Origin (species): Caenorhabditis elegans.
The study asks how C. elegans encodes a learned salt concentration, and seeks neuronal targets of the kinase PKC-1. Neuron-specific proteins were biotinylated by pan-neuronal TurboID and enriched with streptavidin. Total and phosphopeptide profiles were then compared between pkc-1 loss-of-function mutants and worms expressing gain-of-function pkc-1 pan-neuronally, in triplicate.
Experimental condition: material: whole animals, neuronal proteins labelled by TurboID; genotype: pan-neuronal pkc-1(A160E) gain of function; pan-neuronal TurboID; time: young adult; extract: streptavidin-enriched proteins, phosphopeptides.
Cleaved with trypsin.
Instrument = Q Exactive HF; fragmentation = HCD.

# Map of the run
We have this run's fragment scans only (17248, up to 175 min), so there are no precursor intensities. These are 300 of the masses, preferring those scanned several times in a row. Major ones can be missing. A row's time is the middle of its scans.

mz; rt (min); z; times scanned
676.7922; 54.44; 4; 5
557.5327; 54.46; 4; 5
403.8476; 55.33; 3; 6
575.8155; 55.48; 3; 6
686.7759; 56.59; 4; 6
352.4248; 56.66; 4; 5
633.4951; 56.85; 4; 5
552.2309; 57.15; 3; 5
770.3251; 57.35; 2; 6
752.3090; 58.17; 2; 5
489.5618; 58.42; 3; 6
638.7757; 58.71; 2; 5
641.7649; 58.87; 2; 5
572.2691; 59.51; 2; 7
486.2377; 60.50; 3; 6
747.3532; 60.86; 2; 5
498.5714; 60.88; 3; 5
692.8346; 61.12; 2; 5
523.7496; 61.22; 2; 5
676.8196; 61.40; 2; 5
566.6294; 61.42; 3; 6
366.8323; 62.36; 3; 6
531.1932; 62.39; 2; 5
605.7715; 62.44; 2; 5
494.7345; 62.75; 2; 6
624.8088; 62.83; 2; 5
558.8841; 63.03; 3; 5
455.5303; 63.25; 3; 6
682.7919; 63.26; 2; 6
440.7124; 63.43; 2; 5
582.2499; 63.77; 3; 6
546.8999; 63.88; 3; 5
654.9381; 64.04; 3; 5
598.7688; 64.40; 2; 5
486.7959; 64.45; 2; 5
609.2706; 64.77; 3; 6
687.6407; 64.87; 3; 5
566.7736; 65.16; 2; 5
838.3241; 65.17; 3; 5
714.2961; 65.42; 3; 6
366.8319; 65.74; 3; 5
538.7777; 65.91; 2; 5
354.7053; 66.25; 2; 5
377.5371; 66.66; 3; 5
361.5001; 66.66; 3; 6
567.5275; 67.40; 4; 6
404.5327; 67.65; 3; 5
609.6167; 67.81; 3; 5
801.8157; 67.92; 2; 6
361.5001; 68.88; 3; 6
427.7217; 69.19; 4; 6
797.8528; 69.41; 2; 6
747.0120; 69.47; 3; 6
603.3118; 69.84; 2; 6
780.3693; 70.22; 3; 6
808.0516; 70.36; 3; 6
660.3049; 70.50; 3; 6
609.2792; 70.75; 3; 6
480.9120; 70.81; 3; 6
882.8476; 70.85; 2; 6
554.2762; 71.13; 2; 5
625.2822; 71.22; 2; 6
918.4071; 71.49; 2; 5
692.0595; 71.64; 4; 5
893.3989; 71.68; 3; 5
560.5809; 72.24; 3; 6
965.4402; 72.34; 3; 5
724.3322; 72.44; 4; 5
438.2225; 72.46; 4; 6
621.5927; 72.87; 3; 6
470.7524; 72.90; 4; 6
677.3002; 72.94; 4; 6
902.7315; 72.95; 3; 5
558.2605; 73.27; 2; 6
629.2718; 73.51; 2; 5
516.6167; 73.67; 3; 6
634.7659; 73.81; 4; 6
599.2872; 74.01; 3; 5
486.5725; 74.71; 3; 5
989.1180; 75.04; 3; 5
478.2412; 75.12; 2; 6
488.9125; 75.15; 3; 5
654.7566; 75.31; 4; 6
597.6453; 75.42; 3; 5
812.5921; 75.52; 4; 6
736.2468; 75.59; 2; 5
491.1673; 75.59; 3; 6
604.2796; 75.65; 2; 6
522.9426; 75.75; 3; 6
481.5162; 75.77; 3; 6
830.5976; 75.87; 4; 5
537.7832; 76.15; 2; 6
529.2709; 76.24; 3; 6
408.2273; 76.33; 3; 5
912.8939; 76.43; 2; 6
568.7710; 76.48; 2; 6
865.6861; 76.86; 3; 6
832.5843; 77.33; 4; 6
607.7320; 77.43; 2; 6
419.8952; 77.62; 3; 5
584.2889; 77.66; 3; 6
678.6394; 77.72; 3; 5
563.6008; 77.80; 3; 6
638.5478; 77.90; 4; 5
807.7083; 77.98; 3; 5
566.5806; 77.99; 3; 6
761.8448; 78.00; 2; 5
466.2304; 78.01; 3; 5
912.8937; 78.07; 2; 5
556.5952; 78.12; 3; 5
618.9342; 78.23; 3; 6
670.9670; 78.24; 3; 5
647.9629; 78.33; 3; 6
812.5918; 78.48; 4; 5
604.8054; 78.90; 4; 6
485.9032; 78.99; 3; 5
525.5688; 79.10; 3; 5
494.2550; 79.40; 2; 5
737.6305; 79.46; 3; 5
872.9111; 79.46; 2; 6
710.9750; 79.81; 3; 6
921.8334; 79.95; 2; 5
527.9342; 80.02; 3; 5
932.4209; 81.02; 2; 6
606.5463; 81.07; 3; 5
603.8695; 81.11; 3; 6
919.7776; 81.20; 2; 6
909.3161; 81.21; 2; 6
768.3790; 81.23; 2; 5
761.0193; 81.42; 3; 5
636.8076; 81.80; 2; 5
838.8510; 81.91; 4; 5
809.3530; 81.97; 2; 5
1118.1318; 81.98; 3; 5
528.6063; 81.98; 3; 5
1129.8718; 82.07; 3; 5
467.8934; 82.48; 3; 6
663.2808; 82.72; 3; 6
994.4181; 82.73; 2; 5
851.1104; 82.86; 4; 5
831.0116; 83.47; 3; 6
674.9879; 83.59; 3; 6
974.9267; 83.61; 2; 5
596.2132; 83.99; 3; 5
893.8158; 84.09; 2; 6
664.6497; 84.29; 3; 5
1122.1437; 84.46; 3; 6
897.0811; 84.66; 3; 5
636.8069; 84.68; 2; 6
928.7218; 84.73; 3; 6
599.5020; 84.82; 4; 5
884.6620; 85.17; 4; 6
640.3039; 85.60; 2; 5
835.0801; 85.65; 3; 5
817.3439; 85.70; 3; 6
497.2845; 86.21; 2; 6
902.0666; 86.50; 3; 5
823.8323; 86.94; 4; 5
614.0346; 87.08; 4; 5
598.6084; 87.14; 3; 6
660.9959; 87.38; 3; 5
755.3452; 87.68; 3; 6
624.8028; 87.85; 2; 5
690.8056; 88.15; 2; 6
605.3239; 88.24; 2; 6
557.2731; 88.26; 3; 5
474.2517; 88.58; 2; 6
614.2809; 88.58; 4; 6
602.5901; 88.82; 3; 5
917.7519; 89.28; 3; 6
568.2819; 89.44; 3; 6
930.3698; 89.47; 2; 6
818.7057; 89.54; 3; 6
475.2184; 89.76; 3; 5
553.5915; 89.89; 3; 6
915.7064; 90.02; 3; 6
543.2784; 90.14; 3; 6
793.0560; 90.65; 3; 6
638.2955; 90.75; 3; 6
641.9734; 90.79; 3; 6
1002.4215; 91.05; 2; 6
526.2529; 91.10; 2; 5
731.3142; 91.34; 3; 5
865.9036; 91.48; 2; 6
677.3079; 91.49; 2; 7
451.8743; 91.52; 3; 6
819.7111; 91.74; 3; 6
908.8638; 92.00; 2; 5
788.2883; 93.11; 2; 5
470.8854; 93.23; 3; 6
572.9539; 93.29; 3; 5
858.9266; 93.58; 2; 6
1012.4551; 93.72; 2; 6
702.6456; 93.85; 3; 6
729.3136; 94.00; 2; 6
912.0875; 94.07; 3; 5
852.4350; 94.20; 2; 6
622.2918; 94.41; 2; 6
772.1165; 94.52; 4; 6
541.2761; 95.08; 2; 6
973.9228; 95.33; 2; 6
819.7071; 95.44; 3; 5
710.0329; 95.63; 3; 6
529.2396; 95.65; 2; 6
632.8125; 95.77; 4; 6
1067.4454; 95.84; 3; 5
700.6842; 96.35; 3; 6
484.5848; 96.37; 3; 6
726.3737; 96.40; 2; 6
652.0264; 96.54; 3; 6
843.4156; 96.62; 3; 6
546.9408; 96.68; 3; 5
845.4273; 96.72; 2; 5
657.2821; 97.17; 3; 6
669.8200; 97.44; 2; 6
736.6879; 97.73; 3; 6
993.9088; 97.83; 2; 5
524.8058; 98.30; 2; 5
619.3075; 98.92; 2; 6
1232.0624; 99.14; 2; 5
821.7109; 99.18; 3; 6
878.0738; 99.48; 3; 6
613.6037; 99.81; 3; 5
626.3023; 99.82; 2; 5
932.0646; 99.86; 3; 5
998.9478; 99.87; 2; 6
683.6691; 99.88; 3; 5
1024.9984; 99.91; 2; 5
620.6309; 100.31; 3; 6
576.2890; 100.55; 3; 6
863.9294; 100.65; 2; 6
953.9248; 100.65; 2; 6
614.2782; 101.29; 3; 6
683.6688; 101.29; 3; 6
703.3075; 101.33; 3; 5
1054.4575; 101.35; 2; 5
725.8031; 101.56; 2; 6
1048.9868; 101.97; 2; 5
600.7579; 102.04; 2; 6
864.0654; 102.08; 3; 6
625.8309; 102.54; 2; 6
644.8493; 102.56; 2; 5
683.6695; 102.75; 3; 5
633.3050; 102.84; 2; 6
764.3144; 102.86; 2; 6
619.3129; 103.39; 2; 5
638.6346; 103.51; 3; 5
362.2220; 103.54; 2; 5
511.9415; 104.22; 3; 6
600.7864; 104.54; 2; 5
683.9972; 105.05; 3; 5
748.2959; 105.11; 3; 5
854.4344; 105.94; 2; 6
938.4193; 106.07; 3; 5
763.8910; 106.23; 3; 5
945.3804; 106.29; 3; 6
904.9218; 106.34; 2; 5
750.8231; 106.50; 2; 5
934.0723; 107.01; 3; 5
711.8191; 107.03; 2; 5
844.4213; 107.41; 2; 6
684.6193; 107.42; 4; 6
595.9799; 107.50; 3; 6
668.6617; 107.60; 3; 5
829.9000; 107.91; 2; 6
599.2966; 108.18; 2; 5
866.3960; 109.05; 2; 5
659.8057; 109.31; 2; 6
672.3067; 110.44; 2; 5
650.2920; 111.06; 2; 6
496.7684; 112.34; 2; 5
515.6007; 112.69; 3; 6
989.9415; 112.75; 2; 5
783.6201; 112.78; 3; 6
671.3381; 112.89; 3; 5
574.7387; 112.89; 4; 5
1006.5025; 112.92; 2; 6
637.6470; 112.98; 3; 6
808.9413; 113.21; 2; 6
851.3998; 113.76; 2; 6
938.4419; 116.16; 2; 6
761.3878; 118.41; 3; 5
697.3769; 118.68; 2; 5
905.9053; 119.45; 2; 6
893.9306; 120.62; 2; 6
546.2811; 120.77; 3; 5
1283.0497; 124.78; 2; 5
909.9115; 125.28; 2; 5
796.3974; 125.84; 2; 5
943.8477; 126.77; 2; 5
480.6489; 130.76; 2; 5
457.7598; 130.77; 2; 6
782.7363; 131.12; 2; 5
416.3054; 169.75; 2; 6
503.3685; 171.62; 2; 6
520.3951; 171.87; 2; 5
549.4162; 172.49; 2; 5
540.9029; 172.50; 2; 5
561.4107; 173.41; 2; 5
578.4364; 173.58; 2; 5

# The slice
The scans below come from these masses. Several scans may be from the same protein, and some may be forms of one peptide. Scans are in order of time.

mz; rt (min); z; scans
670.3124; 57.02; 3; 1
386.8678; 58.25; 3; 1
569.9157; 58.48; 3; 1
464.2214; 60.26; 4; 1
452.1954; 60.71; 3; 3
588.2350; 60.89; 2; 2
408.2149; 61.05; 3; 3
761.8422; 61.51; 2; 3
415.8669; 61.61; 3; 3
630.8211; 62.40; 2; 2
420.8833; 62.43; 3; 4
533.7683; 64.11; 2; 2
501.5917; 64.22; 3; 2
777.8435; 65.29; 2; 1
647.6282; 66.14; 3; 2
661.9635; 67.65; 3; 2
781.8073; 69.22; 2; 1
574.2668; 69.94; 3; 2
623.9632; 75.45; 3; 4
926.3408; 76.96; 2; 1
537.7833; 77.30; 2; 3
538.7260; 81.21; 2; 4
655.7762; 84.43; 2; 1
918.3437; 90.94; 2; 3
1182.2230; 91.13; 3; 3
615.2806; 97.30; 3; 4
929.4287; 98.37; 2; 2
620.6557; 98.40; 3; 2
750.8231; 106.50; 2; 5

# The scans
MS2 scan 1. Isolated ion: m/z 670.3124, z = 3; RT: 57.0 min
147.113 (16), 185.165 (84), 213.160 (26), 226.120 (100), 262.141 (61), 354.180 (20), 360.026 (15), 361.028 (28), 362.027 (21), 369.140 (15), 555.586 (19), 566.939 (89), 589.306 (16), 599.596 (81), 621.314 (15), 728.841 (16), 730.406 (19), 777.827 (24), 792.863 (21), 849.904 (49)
Peptide call: VLPQQEASDSGS(+79.97)PKKDDK 40%; or VLPQQEASDS(+79.97)GSPKKDDK 10%; or VLPQQEAS(+79.97)DSGSPKKDDK 10%
Positional isomers that this scan does not fully resolve.
Source protein: Moesin/ezrin/radixin homolog 1 (frm-1, G5EEG8), if the peptide is right
Fragment ions for the first candidate: 147.113 (y1) | 262.141 (y2) | 730.406 (y6) | 599.596 (y16+++) | 213.160 (b2) | 777.827 (y14-NH3++) | 849.904 (y16-H3PO4++) | 185.165 (a2) | 354.180 (internal-PQQ)

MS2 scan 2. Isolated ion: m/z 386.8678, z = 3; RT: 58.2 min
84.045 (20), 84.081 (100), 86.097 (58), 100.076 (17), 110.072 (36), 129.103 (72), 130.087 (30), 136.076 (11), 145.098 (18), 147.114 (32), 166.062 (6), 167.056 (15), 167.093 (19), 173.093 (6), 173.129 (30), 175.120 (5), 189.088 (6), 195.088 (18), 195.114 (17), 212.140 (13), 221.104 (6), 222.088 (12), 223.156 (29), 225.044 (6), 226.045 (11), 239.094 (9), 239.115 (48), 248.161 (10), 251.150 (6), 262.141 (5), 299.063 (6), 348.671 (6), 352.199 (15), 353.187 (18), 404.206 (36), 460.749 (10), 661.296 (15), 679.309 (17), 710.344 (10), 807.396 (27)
Peptide call: THIPYREDK 99%
Source protein: Casein kinase I isoform alpha (kin-19, P42168)
Fragment ions: 147.114 (y1) | 262.141 (y2) | 710.344 (y5) | 807.396 (y6) | 404.206 (y6++) | 460.749 (y7++) | 353.187 (y8+++) | 239.115 (b2) | 352.199 (b3) | 129.103 (y1-H2O) | 130.087 (y1-NH3) | 221.104 (b2-H2O) | 661.296 (internal-PYRED) | 84.045 (imm. E-H2O) | 84.081 (imm. K-NH3) | 86.097 (imm. L/I) | 110.072 (imm. H) | 136.076 (imm. Y)

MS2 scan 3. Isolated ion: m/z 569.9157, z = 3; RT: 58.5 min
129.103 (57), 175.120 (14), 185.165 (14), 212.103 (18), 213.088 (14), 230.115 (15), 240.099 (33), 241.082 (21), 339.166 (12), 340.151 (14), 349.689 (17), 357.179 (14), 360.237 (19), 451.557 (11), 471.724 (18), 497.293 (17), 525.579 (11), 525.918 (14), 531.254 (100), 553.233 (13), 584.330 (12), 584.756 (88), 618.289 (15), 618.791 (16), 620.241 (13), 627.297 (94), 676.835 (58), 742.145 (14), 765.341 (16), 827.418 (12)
Peptide call: QEVLS(+79.97)EDENSHGRK 99%
Source protein: CBF1-interacting co-repressor CIR N-terminal domain-containing protein (cir-1, G5EBE3)
Fragment ions: 360.237 (y3) | 497.293 (y4) | 584.330 (y5) | 349.689 (y6++) | 827.418 (y7) | 471.724 (y8++) | 357.179 (b3) | 129.103 (y1-H2O) | 627.297 (y11-H3PO4++) | 676.835 (y12-H3PO4++) | 240.099 (b2-H2O) | 241.082 (b2-NH3) | 339.166 (b3-H2O) | 340.151 (b3-NH3) | 620.241 (b5-NH3) | 230.115 (a2)

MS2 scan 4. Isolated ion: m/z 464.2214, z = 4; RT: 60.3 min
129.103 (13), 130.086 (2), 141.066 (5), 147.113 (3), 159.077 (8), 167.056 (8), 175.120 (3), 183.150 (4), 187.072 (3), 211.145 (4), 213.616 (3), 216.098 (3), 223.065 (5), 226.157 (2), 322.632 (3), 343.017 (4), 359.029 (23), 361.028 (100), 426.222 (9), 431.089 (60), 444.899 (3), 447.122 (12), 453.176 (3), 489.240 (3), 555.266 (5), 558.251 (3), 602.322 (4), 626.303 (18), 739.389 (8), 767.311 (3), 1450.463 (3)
Peptide call: NEHGNHSEPLLAEHNR 90%
Source protein: Uncharacterized protein (CELE_W05B5.1, F5GUG7)
Fragment ions: 175.120 (y1) | 426.222 (y3) | 213.616 (y3++) | 555.266 (y4) | 626.303 (y5) | 739.389 (y6) | 453.176 (b8++) | 558.251 (b10++) | 216.098 (a2)

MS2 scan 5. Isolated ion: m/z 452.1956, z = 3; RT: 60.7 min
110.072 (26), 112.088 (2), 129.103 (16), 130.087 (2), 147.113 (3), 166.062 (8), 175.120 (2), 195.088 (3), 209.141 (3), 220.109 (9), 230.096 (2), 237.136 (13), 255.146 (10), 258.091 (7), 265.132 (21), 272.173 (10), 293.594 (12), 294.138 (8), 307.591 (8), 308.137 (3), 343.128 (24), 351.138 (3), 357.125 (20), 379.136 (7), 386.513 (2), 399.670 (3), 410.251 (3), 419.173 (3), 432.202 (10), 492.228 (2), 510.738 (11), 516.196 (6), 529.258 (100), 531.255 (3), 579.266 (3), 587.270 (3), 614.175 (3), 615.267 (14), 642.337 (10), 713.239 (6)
Peptide call: no confident match

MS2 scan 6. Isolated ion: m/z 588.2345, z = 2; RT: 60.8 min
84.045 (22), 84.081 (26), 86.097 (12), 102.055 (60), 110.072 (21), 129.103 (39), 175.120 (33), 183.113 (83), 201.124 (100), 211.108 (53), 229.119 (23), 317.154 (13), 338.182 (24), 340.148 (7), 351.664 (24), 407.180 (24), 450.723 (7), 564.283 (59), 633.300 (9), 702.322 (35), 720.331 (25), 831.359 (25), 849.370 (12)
Peptide call: EVESS(+79.97)PEYR 95%
Source protein: CBF1-interacting co-repressor CIR N-terminal domain-containing protein (cir-1, G5EBE3)
Fragment ions: 175.120 (y1) | 338.182 (y2) | 564.283 (y4) | 229.119 (b2) | 633.300 (y5-H3PO4) | 317.154 (y5-H3PO4++) | 720.331 (y6-H3PO4) | 849.370 (y7-H3PO4) | 211.108 (b2-H2O) | 340.148 (b3-H2O) | 102.055 (a1) | 201.124 (a2) | 84.045 (imm. E-H2O)

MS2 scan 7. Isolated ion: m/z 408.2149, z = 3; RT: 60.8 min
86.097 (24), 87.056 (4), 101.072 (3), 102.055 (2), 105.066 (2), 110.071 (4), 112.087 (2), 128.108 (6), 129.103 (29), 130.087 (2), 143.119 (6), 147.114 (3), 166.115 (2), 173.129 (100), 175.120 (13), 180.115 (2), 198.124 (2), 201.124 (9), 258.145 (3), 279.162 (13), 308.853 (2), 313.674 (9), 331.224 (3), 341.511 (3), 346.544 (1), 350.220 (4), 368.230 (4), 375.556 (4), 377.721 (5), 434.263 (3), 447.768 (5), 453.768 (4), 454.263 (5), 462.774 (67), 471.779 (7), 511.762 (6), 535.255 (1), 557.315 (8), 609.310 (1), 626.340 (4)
Peptide call: SIGLKS(+79.97)PERR 99%
Source protein: CBF1-interacting co-repressor CIR N-terminal domain-containing protein (cir-1, G5EBE3)
Fragment ions: 175.120 (y1) | 331.224 (y2) | 166.115 (y2++) | 557.315 (y4) | 279.162 (y4++) | 511.762 (y8++) | 341.511 (y8+++) | 201.124 (b2) | 258.145 (b3) | 626.340 (y5-H3PO4) | 313.674 (y5-H3PO4++) | 377.721 (y6-H3PO4++) | 434.263 (y7-H3PO4++) | 462.774 (y8-H3PO4++) | 173.129 (a2) | 375.556 (parent-H3PO4+++) | 86.097 (imm. L/I) | 102.055 (imm. E) | 112.087 (imm. R-NH3)

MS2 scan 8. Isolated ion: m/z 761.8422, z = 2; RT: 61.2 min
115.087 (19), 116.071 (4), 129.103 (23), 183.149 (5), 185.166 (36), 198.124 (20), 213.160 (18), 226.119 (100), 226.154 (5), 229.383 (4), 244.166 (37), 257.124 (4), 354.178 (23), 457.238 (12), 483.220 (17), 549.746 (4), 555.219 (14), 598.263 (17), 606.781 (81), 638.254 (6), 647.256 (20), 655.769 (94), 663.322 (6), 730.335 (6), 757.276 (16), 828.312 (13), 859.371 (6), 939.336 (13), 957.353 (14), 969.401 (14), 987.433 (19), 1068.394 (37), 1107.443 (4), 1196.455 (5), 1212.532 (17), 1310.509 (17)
Peptide call: VLPQQEASDSGS(+79.97)PK 90%; or VLPQQEASDS(+79.97)GSPK 10%
Positional isomers that this scan does not fully resolve.
Source protein: Moesin/ezrin/radixin homolog 1 (frm-1, G5EEG8)
Fragment ions for the first candidate: 244.166 (y2) | 555.219 (y5) | 757.276 (y7) | 828.312 (y8) | 957.353 (y9) | 1310.509 (y12) | 655.769 (y12++) | 213.160 (b2) | 129.103 (y1-H2O) | 226.154 (y2-H2O) | 457.238 (y5-H3PO4) | 730.335 (y8-H3PO4) | 859.371 (y9-H3PO4) | 939.336 (y9-H2O) | 987.433 (y10-H3PO4) | 1068.394 (y10-NH3) | 1196.455 (y11-NH3) | 1212.532 (y12-H3PO4) | 606.781 (y12-H3PO4++) | 647.256 (y12-NH3++) | 663.322 (y13-H3PO4++) | 185.166 (a2) | 198.124 (internal-PQ-CO) | 226.119 (internal-PQ) | 257.124 (internal-QQ) | 354.178 (internal-PQQ) | 483.220 (internal-PQQE)

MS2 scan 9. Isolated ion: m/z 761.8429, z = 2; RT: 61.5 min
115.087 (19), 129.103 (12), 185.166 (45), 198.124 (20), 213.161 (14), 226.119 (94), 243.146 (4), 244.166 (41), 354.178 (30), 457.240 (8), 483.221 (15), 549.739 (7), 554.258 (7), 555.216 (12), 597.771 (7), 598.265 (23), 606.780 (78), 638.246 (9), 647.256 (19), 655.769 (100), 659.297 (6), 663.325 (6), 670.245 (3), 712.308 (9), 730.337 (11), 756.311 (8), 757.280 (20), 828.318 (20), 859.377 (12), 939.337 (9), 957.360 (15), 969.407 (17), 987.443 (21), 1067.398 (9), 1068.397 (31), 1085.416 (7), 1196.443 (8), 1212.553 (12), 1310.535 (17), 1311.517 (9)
The same precursor as scan 8 and at about the same time. The peaks in common include that scan's b2, y2, y5, y7, y8, y9, y12 and y12++.
Peptide call: VLPQQEASDSGS(+79.97)PK 80%; or VLPQQEASDS(+79.97)GSPK 15%
Positional isomers that this scan does not fully resolve.
Source protein: Moesin/ezrin/radixin homolog 1 (frm-1, G5EEG8)
Fragment ions for the first candidate: 244.166 (y2) | 555.216 (y5) | 670.245 (y6) | 757.280 (y7) | 828.318 (y8) | 957.360 (y9) | 1085.416 (y10) | 1310.535 (y12) | 655.769 (y12++) | 712.308 (y13++) | 213.161 (b2) | 129.103 (y1-H2O) | 457.240 (y5-H3PO4) | 659.297 (y7-H3PO4) | 730.337 (y8-H3PO4) | 859.377 (y9-H3PO4) | 987.443 (y10-H3PO4) | 1067.398 (y10-H2O) | 1068.397 (y10-NH3) | 1196.443 (y11-NH3) | 1212.553 (y12-H3PO4) | 606.780 (y12-H3PO4++) | 647.256 (y12-NH3++) | 663.325 (y13-H3PO4++) | 185.166 (a2) | 198.124 (internal-PQ-CO) | 226.119 (internal-PQ) | 354.178 (internal-PQQ) | 483.221 (internal-PQQE) | 554.258 (internal-PQQEA)

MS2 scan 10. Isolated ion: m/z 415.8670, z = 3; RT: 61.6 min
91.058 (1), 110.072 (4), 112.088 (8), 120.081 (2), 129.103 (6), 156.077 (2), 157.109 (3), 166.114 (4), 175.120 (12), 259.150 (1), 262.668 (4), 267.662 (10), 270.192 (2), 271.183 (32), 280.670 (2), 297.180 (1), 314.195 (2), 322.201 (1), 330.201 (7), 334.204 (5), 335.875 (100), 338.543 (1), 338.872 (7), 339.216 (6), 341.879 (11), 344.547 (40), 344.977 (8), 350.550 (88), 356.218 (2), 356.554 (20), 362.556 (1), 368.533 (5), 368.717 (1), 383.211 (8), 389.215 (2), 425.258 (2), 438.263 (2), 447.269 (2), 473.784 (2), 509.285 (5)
Peptide call: RLS(+79.97)TS(+79.97)PIRR 70%; or RLS(+79.97)T(+79.97)SPIRR 25%
Positional isomers that this scan does not fully resolve.
Source protein: CBF1-interacting co-repressor CIR N-terminal domain-containing protein (cir-1, G5EBE3)
Fragment ions for the first candidate: 175.120 (y1) | 166.114 (y2++) | 271.183 (y4++) | 270.192 (b2) | 157.109 (y1-H2O) | 314.195 (y2-NH3) | 262.668 (y4-NH3++) | 356.218 (y6-H3PO4++) | 339.216 (b3-H3PO4) | 383.211 (parent-H3PO4+++) | 112.088 (imm. R-NH3)

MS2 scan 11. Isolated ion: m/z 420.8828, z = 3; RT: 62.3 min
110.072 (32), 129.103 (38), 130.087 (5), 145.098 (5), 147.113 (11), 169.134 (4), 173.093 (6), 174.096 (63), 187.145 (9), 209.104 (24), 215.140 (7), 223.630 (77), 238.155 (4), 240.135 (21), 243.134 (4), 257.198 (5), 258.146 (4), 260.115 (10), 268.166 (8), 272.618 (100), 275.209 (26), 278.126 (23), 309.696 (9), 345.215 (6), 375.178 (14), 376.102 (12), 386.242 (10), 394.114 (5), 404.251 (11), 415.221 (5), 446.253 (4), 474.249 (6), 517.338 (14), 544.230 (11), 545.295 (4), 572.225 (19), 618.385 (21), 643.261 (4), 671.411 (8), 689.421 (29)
Peptide call: HAS(+79.97)PVATLEKK 99%
Source protein: Moesin/ezrin/radixin homolog 1 (frm-1, G5EEG8)
Fragment ions: 147.113 (y1) | 275.209 (y2) | 404.251 (y3) | 517.338 (y4) | 618.385 (y5) | 309.696 (y5++) | 689.421 (y6) | 345.215 (y6++) | 209.104 (b2) | 376.102 (b3) | 572.225 (b5) | 643.261 (b6) | 129.103 (y1-H2O) | 130.087 (y1-NH3) | 257.198 (y2-H2O) | 386.242 (y3-H2O) | 671.411 (y6-H2O) | 278.126 (b3-H3PO4) | 375.178 (b4-H3PO4) | 474.249 (b5-H3PO4) | 544.230 (a5) | 145.098 (internal-AT-CO) | 173.093 (internal-AT) | 187.145 (internal-TL-CO) | 215.140 (internal-TL) | 240.135 (internal-EK-H2O) | 243.134 (internal-LE) | 258.146 (internal-EK) | 268.166 (internal-PVA) | 415.221 (internal-ATLE) | 110.072 (imm. H)

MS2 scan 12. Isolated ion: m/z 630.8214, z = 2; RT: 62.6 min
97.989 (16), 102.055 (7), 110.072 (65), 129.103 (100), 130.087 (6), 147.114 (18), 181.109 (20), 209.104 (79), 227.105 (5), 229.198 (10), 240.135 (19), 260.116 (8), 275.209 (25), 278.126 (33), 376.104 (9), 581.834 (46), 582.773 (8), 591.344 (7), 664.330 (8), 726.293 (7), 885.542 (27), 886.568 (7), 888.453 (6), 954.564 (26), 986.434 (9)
The same neutral mass as scan 11, in a different charge state and at about the same time. Shared peaks include scan 11's b2, b3, y1 and y2.
Peptide call: HAS(+79.97)PVATLEKK 90%
Source protein: Moesin/ezrin/radixin homolog 1 (frm-1, G5EEG8)
Fragment ions: 147.114 (y1) | 275.209 (y2) | 885.542 (y8) | 209.104 (b2) | 376.104 (b3) | 986.434 (b9) | 129.103 (y1-H2O) | 130.087 (y1-NH3) | 954.564 (y9-H3PO4) | 278.126 (b3-H3PO4) | 726.293 (b7-H2O) | 888.453 (b9-H3PO4) | 181.109 (a2) | 581.834 (parent-H3PO4++) | 102.055 (imm. E) | 110.072 (imm. H)

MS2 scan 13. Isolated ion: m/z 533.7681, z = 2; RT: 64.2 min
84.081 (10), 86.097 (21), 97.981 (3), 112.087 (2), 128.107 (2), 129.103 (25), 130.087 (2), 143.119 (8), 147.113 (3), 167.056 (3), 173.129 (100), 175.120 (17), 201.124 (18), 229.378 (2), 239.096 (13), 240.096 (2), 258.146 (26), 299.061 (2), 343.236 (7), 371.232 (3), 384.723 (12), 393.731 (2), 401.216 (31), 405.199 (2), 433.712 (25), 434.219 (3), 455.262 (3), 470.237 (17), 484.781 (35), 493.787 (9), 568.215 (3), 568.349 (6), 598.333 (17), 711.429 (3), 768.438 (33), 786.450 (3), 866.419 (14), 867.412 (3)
Compared with scan 7, this peptide measures about 156.10 Da lighter. Shared peaks include scan 7's b2, b3 and y1. Shifted by that mass, divided by the ion's charge: that scan's y4 to 401.216 (y3 here), y8++ to 433.712 (y7++ here).
Peptide call: SIGLKS(+79.97)PER 99%
Source protein: CBF1-interacting co-repressor CIR N-terminal domain-containing protein (cir-1, G5EBE3)
Fragment ions: 175.120 (y1) | 401.216 (y3) | 568.215 (y4) | 405.199 (y6++) | 866.419 (y7) | 433.712 (y7++) | 201.124 (b2) | 258.146 (b3) | 371.232 (b4) | 470.237 (y4-H3PO4) | 598.333 (y5-H3PO4) | 768.438 (y7-H3PO4) | 384.723 (y7-H3PO4++) | 568.349 (b6-H3PO4) | 173.129 (a2) | 343.236 (a4) | 484.781 (parent-H3PO4++) | 84.081 (imm. K-NH3) | 86.097 (imm. L/I) | 112.087 (imm. R-NH3)

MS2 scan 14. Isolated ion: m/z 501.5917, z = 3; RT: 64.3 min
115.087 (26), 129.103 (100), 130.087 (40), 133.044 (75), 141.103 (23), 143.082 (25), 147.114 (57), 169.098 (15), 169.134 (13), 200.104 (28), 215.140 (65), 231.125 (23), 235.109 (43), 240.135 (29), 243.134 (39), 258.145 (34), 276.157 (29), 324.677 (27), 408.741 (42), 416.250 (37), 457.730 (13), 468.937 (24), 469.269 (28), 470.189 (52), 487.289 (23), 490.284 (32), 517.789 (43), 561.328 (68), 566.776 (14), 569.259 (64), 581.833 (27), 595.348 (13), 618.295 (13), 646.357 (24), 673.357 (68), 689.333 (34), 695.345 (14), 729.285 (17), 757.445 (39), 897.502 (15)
Peptide call: IEKHAS(+79.97)PVATLEK 99%
Source protein: Moesin/ezrin/radixin homolog 1 (frm-1, G5EEG8)
Fragment ions: 147.114 (y1) | 276.157 (y2) | 490.284 (y4) | 561.328 (y5) | 757.445 (y7) | 566.776 (y10++) | 695.345 (y12++) | 243.134 (b2) | 129.103 (y1-H2O) | 130.087 (y1-NH3) | 258.145 (y2-H2O) | 897.502 (y9-H3PO4) | 517.789 (y10-H3PO4++) | 581.833 (y11-H3PO4++) | 646.357 (y12-H3PO4++) | 324.677 (b6-H3PO4++) | 215.140 (a2) | 468.937 (parent-H3PO4+++) | 469.269 (parent-H3PO4+++ 13C)

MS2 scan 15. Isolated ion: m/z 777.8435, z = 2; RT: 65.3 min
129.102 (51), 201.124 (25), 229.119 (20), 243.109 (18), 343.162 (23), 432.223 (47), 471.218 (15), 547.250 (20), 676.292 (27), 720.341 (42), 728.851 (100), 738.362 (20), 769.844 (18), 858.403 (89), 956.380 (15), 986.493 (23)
Peptide call: DLNQKS(+79.97)IEDQER 99%
Source protein: Endoribonuclease dcr-1 (dcr-1, P34529)
Fragment ions: 432.223 (y3) | 547.250 (y4) | 676.292 (y5) | 956.380 (y7) | 720.341 (y11++) | 229.119 (b2) | 343.162 (b3) | 471.218 (b4) | 858.403 (y7-H3PO4) | 986.493 (y8-H3PO4) | 201.124 (a2) | 728.851 (parent-H3PO4++) | 243.109 (internal-NQ)

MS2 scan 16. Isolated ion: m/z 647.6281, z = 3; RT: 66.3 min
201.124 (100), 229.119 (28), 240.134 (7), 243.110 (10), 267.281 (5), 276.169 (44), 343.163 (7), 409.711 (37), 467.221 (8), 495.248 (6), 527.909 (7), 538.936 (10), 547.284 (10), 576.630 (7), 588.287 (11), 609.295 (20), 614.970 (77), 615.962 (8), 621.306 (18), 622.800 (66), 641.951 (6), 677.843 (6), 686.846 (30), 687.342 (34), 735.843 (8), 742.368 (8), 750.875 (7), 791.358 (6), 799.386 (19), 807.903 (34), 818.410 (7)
Relative to scan 15, this peptide measures about 386.19 Da heavier. Shared peaks include scan 15's b2 and b3. Shifted by that mass: scan 15's y3 to 818.410 (y6 here).
Peptide call: DLNQKS(+79.97)IEDQERETR 99%
Source protein: Endoribonuclease dcr-1 (dcr-1, P34529)
Fragment ions: 276.169 (y2) | 818.410 (y6) | 409.711 (y6++) | 467.221 (y7++) | 588.287 (y9++) | 735.843 (y11++) | 229.119 (b2) | 343.163 (b3) | 622.800 (y10-H3PO4++) | 686.846 (y11-H3PO4++) | 750.875 (y12-H3PO4++) | 791.358 (y12-NH3++) | 807.903 (y13-H3PO4++) | 201.124 (a2) | 614.970 (parent-H3PO4+++) | 641.951 (parent-NH3+++) | 243.110 (internal-NQ) | 687.342 (y11-H3PO4++ 13C)

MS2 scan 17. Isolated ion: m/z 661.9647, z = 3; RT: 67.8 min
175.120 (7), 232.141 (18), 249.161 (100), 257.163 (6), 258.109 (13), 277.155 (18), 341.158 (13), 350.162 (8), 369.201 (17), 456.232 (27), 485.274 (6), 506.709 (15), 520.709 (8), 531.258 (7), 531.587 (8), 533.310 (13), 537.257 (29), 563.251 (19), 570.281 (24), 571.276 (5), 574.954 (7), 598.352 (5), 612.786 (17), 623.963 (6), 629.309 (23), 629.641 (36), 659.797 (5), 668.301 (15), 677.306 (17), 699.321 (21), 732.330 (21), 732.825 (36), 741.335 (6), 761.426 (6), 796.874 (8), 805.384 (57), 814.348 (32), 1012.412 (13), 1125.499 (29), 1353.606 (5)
Peptide call: YIKQEVLS(+79.97)EDENSHGR 99%
Source protein: CBF1-interacting co-repressor CIR N-terminal domain-containing protein (cir-1, G5EBE3)
Fragment ions: 175.120 (y1) | 232.141 (y2) | 369.201 (y3) | 456.232 (y4) | 570.281 (y5) | 699.321 (y6) | 350.162 (y6++) | 814.348 (y7) | 277.155 (b2) | 533.310 (b4) | 761.426 (b6) | 341.158 (y6-H2O++) | 1012.412 (y9-H3PO4) | 506.709 (y9-H3PO4++) | 1125.499 (y10-H3PO4) | 563.251 (y10-H3PO4++) | 612.786 (y11-H3PO4++) | 1353.606 (y12-H3PO4) | 677.306 (y12-H3PO4++) | 741.335 (y13-H3PO4++) | 805.384 (y14-H3PO4++) | 249.161 (a2) | 629.309 (parent-H3PO4+++) | 257.163 (internal-KQ) | 258.109 (internal-QE) | 485.274 (internal-KQEV) | 629.641 (parent-H3PO4+++ 13C)

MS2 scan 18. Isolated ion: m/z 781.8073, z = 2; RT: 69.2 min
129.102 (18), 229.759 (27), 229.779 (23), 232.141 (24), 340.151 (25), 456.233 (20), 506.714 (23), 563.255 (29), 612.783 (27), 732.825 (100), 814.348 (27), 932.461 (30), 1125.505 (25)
Compared with scan 17, this peptide measures about 421.27 Da lighter. Shared peaks include that scan's y2, y4 and y7. Shifted by that mass: that scan's b6 to 340.151 (b3 here).
Peptide call: (-17.03)-QEVLS(+79.97)EDENSHGR 95%
Source protein: CBF1-interacting co-repressor CIR N-terminal domain-containing protein (cir-1, G5EBE3)
Fragment ions: 232.141 (y2) | 456.233 (y4) | 814.348 (y7) | 340.151 (b3) | 506.714 (y9-H3PO4++) | 1125.505 (y10-H3PO4) | 563.255 (y10-H3PO4++) | 612.783 (y11-H3PO4++) | 732.825 (parent-H3PO4++)

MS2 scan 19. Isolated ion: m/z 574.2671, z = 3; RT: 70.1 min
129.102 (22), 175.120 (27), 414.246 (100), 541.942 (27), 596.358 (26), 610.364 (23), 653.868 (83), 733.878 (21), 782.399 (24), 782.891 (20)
Peptide call: SS(+79.97)C(+57.02)DSLRPQPVPAAR 45%; or S(+79.97)SC(+57.02)DSLRPQPVPAAR 45%
Positional isomers that this scan does not fully resolve.
Source protein: RSD-2 N-terminal domain-containing protein (CELE_F52G2.3, O62256)
Fragment ions for the first candidate: 175.120 (y1) | 414.246 (y4) | 610.364 (y6) | 596.358 (y11++) | 653.868 (y12++) | 733.878 (y13++)

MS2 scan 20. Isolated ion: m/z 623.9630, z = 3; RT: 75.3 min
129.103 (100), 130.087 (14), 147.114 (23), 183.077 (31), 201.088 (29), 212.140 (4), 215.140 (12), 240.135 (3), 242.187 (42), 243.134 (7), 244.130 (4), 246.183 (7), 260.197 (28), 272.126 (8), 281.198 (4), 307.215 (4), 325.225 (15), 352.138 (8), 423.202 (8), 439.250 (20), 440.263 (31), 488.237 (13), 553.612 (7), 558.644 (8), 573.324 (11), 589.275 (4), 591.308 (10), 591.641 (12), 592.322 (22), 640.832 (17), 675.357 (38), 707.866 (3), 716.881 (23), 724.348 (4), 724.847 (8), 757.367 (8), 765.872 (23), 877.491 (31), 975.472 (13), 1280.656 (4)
Peptide call: IKT(+79.97)PS(+79.97)PERVEPSEIK 90%
Source protein: Moesin/ezrin/radixin homolog 1 (frm-1, G5EEG8)
Fragment ions: 147.114 (y1) | 260.197 (y2) | 573.324 (y5) | 592.322 (y10++) | 724.348 (y12++) | 242.187 (b2) | 423.202 (b3) | 129.103 (y1-H2O) | 130.087 (y1-NH3) | 675.357 (y12-H3PO4++) | 765.872 (y13-H3PO4++) | 325.225 (b3-H3PO4) | 589.275 (b5-H3PO4) | 591.308 (parent-H3PO4+++) | 591.641 (parent-H3PO4+++ 13C)

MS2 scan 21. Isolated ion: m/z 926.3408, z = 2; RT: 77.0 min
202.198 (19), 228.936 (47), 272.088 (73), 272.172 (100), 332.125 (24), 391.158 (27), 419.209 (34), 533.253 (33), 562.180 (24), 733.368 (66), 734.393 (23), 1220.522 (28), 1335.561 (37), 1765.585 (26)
Peptide call: SDS(+79.97)FDDDQESLNM(+15.99)PR 55%; or S(+79.97)DSFDDDQESLNM(+15.99)PR 40%
Positional isomers that this scan does not fully resolve.
Source protein: Transmembrane protein (CELE_ZK688.11, Q27GV3)
Fragment ions for the first candidate: 272.172 (y2) | 419.209 (y3) | 533.253 (y4) | 733.368 (y6) | 1220.522 (y10) | 1335.561 (y11) | 272.088 (b3-H3PO4)

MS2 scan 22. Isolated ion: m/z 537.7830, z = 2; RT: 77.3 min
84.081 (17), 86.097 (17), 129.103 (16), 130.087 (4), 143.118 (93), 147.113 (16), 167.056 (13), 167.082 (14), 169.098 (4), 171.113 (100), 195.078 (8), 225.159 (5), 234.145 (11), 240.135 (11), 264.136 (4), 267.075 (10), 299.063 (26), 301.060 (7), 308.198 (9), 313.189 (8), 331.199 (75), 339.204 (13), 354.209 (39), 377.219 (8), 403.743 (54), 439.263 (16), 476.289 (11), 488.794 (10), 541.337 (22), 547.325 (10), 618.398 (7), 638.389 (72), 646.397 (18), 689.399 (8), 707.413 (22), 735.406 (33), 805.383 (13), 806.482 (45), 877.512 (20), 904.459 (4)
Peptide call: VAVS(+79.97)PPLPSK 99%
Source protein: Uncharacterized protein (CELE_W05B5.1, F5GUG7)
Fragment ions: 147.113 (y1) | 234.145 (y2) | 331.199 (y3) | 541.337 (y5) | 638.389 (y6) | 805.383 (y7) | 904.459 (y8) | 171.113 (b2) | 129.103 (y1-H2O) | 130.087 (y1-NH3) | 313.189 (y3-H2O) | 707.413 (y7-H3PO4) | 354.209 (y7-H3PO4++) | 806.482 (y8-H3PO4) | 403.743 (y8-H3PO4++) | 877.512 (y9-H3PO4) | 439.263 (y9-H3PO4++) | 339.204 (b4-H3PO4) | 646.397 (b7-H3PO4) | 143.118 (a2) | 488.794 (parent-H3PO4++) | 267.075 (internal-VS(+79.97)) | 308.198 (internal-PPL) | 84.081 (imm. K-NH3) | 86.097 (imm. L/I)

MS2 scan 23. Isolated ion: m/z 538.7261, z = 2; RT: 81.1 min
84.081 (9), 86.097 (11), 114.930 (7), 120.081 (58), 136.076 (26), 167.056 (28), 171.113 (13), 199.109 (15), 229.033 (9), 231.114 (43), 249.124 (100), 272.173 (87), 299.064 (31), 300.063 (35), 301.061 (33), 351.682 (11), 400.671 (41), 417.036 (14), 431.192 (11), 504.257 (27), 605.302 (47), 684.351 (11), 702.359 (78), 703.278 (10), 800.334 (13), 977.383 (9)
Peptide call: EFPTYS(+79.97)PR 98%
Source protein: Moesin/ezrin/radixin homolog 1 (frm-1, G5EEG8)
Fragment ions: 272.173 (y2) | 703.278 (y5) | 800.334 (y6) | 400.671 (y6++) | 504.257 (y4-H3PO4) | 605.302 (y5-H3PO4) | 702.359 (y6-H3PO4) | 351.682 (y6-H3PO4++) | 249.124 (a2) | 171.113 (internal-PT-CO) | 199.109 (internal-PT) | 120.081 (imm. F) | 136.076 (imm. Y)

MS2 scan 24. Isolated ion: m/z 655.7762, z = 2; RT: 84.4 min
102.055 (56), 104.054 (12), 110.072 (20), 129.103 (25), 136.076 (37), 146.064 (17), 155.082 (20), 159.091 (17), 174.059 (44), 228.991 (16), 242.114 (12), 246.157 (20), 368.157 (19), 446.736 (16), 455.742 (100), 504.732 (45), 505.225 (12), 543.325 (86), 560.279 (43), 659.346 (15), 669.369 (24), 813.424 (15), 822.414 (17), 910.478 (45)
Peptide call: (+42.01)-MEPGSGS(+79.97)PLSAR 95%
Source protein: SH3 domain-containing protein (pix-1, Q21430)
Fragment ions: 246.157 (y2) | 543.325 (y5) | 504.732 (y10++) | 174.059 (b1) | 669.369 (y7-H3PO4) | 813.424 (y9-H3PO4) | 910.478 (y10-H3PO4) | 455.742 (y10-H3PO4++) | 146.064 (a1) | 155.082 (internal-PG) | 242.114 (internal-PGS) | 102.055 (imm. E) | 104.054 (imm. M)

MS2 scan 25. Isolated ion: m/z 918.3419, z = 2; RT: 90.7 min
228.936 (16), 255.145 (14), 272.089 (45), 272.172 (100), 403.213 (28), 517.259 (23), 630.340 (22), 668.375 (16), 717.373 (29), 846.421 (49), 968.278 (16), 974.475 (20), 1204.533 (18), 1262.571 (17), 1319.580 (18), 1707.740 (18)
Peptide call: SDS(+79.97)FDDDQESLNMPR 85%; or S(+79.97)DSFDDDQESLNMPR 15%
Positional isomers that this scan does not fully resolve.
Source protein: Transmembrane protein (CELE_ZK688.11, Q27GV3)
Fragment ions for the first candidate: 272.172 (y2) | 403.213 (y3) | 517.259 (y4) | 630.340 (y5) | 717.373 (y6) | 846.421 (y7) | 974.475 (y8) | 1204.533 (y10) | 255.145 (y2-NH3) | 272.089 (b3-H3PO4)

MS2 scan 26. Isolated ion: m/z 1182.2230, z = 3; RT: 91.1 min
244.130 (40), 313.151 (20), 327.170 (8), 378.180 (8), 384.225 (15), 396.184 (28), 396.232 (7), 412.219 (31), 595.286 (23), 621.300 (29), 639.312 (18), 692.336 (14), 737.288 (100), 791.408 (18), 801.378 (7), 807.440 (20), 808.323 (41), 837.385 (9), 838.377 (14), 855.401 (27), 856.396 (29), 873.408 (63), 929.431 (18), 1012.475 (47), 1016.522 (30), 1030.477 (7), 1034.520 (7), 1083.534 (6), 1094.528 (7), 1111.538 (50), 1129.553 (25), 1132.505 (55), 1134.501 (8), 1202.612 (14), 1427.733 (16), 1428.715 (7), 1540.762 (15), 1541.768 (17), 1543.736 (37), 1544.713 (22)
Peptide call: AQQSQSSGVPGTNTTTQGATVPSAGVPAGVAPGGTT(+79.97)PQ 55%
Source protein: Casein kinase I isoform alpha (kin-19, P42168), if the peptide is right
Fragment ions: 244.130 (y2) | 737.288 (y7) | 808.323 (y8) | 1132.505 (y12) | 873.408 (b9) | 327.170 (y3-H3PO4) | 639.312 (y7-H3PO4) | 1034.520 (y12-H3PO4) | 855.401 (b9-H2O) | 313.151 (internal-PSAG) | 412.219 (internal-PSAGV)

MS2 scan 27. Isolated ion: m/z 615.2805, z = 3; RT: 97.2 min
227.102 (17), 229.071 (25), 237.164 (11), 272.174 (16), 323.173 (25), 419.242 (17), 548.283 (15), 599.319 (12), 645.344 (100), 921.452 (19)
Peptide call: TNKTAT(+79.97)PEEFPEFPR 60%; or T(+79.97)NKTATPEEFPEFPR 20%; or TNKT(+79.97)ATPEEFPEFPR 10%
Positional isomers that this scan does not fully resolve.
Source protein: Chorein N-terminal domain-containing protein (C44H4.4, G5EE16)
Fragment ions for the first candidate: 272.174 (y2) | 419.242 (y3) | 548.283 (y4) | 645.344 (y5) | 323.173 (y5++) | 921.452 (y7) | 599.319 (b6-H3PO4) | 227.102 (internal-PE)

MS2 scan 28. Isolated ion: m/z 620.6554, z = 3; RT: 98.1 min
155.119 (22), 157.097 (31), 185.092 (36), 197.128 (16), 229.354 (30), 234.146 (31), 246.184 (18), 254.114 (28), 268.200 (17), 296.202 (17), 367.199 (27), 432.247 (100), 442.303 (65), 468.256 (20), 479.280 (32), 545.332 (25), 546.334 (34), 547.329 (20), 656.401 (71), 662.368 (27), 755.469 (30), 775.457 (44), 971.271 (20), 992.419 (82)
Peptide call: VRT(+79.97)EPEAEIVDVPVVK 90%
Source protein: Moesin/ezrin/radixin homolog 1 (frm-1, G5EEG8)
Fragment ions: 246.184 (y2) | 442.303 (y4) | 656.401 (y6) | 755.469 (y7) | 992.419 (b8) | 468.256 (b4-H3PO4)

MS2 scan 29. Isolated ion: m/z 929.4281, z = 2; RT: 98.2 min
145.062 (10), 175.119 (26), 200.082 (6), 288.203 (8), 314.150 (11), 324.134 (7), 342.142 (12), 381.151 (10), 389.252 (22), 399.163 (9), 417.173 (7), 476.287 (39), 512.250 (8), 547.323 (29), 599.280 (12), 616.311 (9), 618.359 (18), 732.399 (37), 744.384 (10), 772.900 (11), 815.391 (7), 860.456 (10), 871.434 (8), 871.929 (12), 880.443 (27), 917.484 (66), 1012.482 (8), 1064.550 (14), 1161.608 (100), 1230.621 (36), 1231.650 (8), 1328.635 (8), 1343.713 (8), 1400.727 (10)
Peptide call: SGAGSGLS(+79.97)PFGQNAASTIR 99%
Source protein: Intermediate filament protein ifa-1 (ifa-1, P90901)
Fragment ions: 175.119 (y1) | 288.203 (y2) | 389.252 (y3) | 476.287 (y4) | 547.323 (y5) | 618.359 (y6) | 732.399 (y7) | 860.456 (y8) | 917.484 (y9) | 1064.550 (y10) | 1161.608 (y11) | 145.062 (b2) | 417.173 (b6) | 1230.621 (y12-H3PO4) | 1343.713 (y13-H3PO4) | 1400.727 (y14-H3PO4) | 744.384 (y15-H3PO4++) | 772.900 (y16-H3PO4++) | 342.142 (b5-H2O) | 399.163 (b6-H2O) | 512.250 (b7-H2O) | 599.280 (b8-H3PO4) | 880.443 (parent-H3PO4++) | 314.150 (internal-QNA)

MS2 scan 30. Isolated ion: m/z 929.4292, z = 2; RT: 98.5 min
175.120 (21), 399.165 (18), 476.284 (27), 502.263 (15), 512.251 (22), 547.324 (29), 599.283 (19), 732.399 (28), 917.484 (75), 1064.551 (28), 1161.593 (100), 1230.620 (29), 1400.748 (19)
Same precursor as scan 29 and at about the same time. Shared peaks include scan 29's y1, y4, y5, y7, y9, y10 and y11.
Peptide call: SGAGSGLS(+79.97)PFGQNAASTIR 95%
Source protein: Intermediate filament protein ifa-1 (ifa-1, P90901)
Fragment ions: 175.120 (y1) | 476.284 (y4) | 547.324 (y5) | 732.399 (y7) | 917.484 (y9) | 1064.551 (y10) | 1161.593 (y11) | 1230.620 (y12-H3PO4) | 1400.748 (y14-H3PO4) | 399.165 (b6-H2O) | 512.251 (b7-H2O) | 599.283 (b8-H3PO4)

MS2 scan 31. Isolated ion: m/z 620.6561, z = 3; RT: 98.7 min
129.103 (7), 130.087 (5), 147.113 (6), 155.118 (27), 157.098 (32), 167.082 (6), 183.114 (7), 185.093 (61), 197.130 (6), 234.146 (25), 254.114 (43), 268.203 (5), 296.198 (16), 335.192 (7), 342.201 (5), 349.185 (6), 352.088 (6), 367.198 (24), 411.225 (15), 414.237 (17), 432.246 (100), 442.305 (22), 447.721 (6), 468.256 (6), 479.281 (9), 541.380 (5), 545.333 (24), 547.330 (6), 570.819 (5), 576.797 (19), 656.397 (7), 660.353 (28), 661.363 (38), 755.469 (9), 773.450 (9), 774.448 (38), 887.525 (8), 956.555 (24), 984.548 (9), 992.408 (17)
The same precursor as scan 28. Shared peaks include scan 28's b8, y4, y6 and y7.
Peptide call: VRT(+79.97)EPEAEIVDVPVVK 90%
Source protein: Moesin/ezrin/radixin homolog 1 (frm-1, G5EEG8)
Fragment ions: 147.113 (y1) | 442.305 (y4) | 541.380 (y5) | 656.397 (y6) | 755.469 (y7) | 992.408 (b8) | 129.103 (y1-H2O) | 130.087 (y1-NH3) | 468.256 (b4-H3PO4) | 447.721 (b8-H3PO4++)

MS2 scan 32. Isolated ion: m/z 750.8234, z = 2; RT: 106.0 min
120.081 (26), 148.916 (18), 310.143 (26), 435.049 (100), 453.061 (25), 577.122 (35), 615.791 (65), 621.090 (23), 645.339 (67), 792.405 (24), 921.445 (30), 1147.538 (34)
Peptide call: TAT(+79.97)PEEFPEFPR 85%
Source protein: Chorein N-terminal domain-containing protein (C44H4.4, G5EE16)
Fragment ions: 645.339 (y5) | 792.405 (y6) | 921.445 (y7) | 1147.538 (y9) | 615.791 (y10-H3PO4++) | 120.081 (imm. F)

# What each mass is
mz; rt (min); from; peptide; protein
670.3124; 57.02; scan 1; VLPQQEASDSGS(+79.97)PKKDDK (only a guess); frm-1, if the peptide is right
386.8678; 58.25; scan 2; THIPYREDK; kin-19
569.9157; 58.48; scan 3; QEVLS(+79.97)EDENSHGRK; cir-1
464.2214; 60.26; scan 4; NEHGNHSEPLLAEHNR; Uncharacterized protein (F5GUG7)
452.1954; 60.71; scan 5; unknown; -
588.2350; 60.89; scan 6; EVESS(+79.97)PEYR; cir-1
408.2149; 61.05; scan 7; SIGLKS(+79.97)PERR; cir-1
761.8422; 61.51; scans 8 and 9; VLPQQEASDSGS(+79.97)PK (site uncertain); frm-1
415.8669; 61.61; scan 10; RLS(+79.97)TS(+79.97)PIRR (site uncertain); cir-1
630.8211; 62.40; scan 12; HAS(+79.97)PVATLEKK; frm-1
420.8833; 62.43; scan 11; HAS(+79.97)PVATLEKK; frm-1
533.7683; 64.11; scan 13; SIGLKS(+79.97)PER; cir-1
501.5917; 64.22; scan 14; IEKHAS(+79.97)PVATLEK; frm-1
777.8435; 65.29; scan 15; DLNQKS(+79.97)IEDQER; dcr-1
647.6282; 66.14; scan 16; DLNQKS(+79.97)IEDQERETR; dcr-1
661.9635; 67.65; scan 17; YIKQEVLS(+79.97)EDENSHGR; cir-1
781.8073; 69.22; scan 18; (-17.03)-QEVLS(+79.97)EDENSHGR; cir-1
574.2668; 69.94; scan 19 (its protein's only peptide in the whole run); SS(+79.97)C(+57.02)DSLRPQPVPAAR (site uncertain); RSD-2 N-terminal domain-containing protein (O62256) (rests on one peptide)
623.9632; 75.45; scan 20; IKT(+79.97)PS(+79.97)PERVEPSEIK; frm-1
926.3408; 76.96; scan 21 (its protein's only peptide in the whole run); SDS(+79.97)FDDDQESLNM(+15.99)PR (site uncertain); Transmembrane protein (Q27GV3) (rests on one peptide)
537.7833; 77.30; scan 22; VAVS(+79.97)PPLPSK; Uncharacterized protein (F5GUG7)
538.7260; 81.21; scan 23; EFPTYS(+79.97)PR; frm-1
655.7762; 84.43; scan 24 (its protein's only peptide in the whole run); (+42.01)-MEPGSGS(+79.97)PLSAR; pix-1 (rests on one peptide)
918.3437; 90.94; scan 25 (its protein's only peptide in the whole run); SDS(+79.97)FDDDQESLNMPR (site uncertain); Transmembrane protein (Q27GV3) (rests on one peptide)
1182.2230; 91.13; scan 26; AQQSQSSGVPGTNTTTQGATVPSAGVPAGVAPGGTT(+79.97)PQ (uncertain); kin-19, if the peptide is right
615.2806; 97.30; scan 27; TNKTAT(+79.97)PEEFPEFPR (site uncertain); C44H4.4
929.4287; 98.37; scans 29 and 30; SGAGSGLS(+79.97)PFGQNAASTIR; ifa-1
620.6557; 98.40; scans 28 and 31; VRT(+79.97)EPEAEIVDVPVVK; frm-1
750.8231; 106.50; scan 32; TAT(+79.97)PEEFPEFPR; C44H4.4

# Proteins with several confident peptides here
- Scans 3, 6, 7, 10, 13, 17 and 18: 7 peptides of CBF1-interacting co-repressor CIR N-terminal domain-containing protein (cir-1, G5EBE3). These scans cover residues 329-337, 340-356, 392-401 and 514-522 of its 560 residues.
- Scans 4 and 22: 2 peptides of Uncharacterized protein (CELE_W05B5.1, F5GUG7). These scans cover residues 79-88 and 169-184 of its 214 residues.
- Scans 8, 9, 11, 12, 14, 20, 23, 28 and 31: 6 peptides of Moesin/ezrin/radixin homolog 1 (frm-1, G5EEG8). These scans cover residues 1181-1196, 1342-1355, 3387-3401, 3775-3788 and 3840-3847 of its 4648 residues. Scan 1 may belong here too.
- Scans 15 and 16: 2 peptides of Endoribonuclease dcr-1 (dcr-1, P34529). These scans cover residues 1078-1092 of its 1910 residues.
- Scans 27 and 32: 2 peptides of Chorein N-terminal domain-containing protein (C44H4.4, G5EE16). These scans cover residues 768-782 of its 996 residues.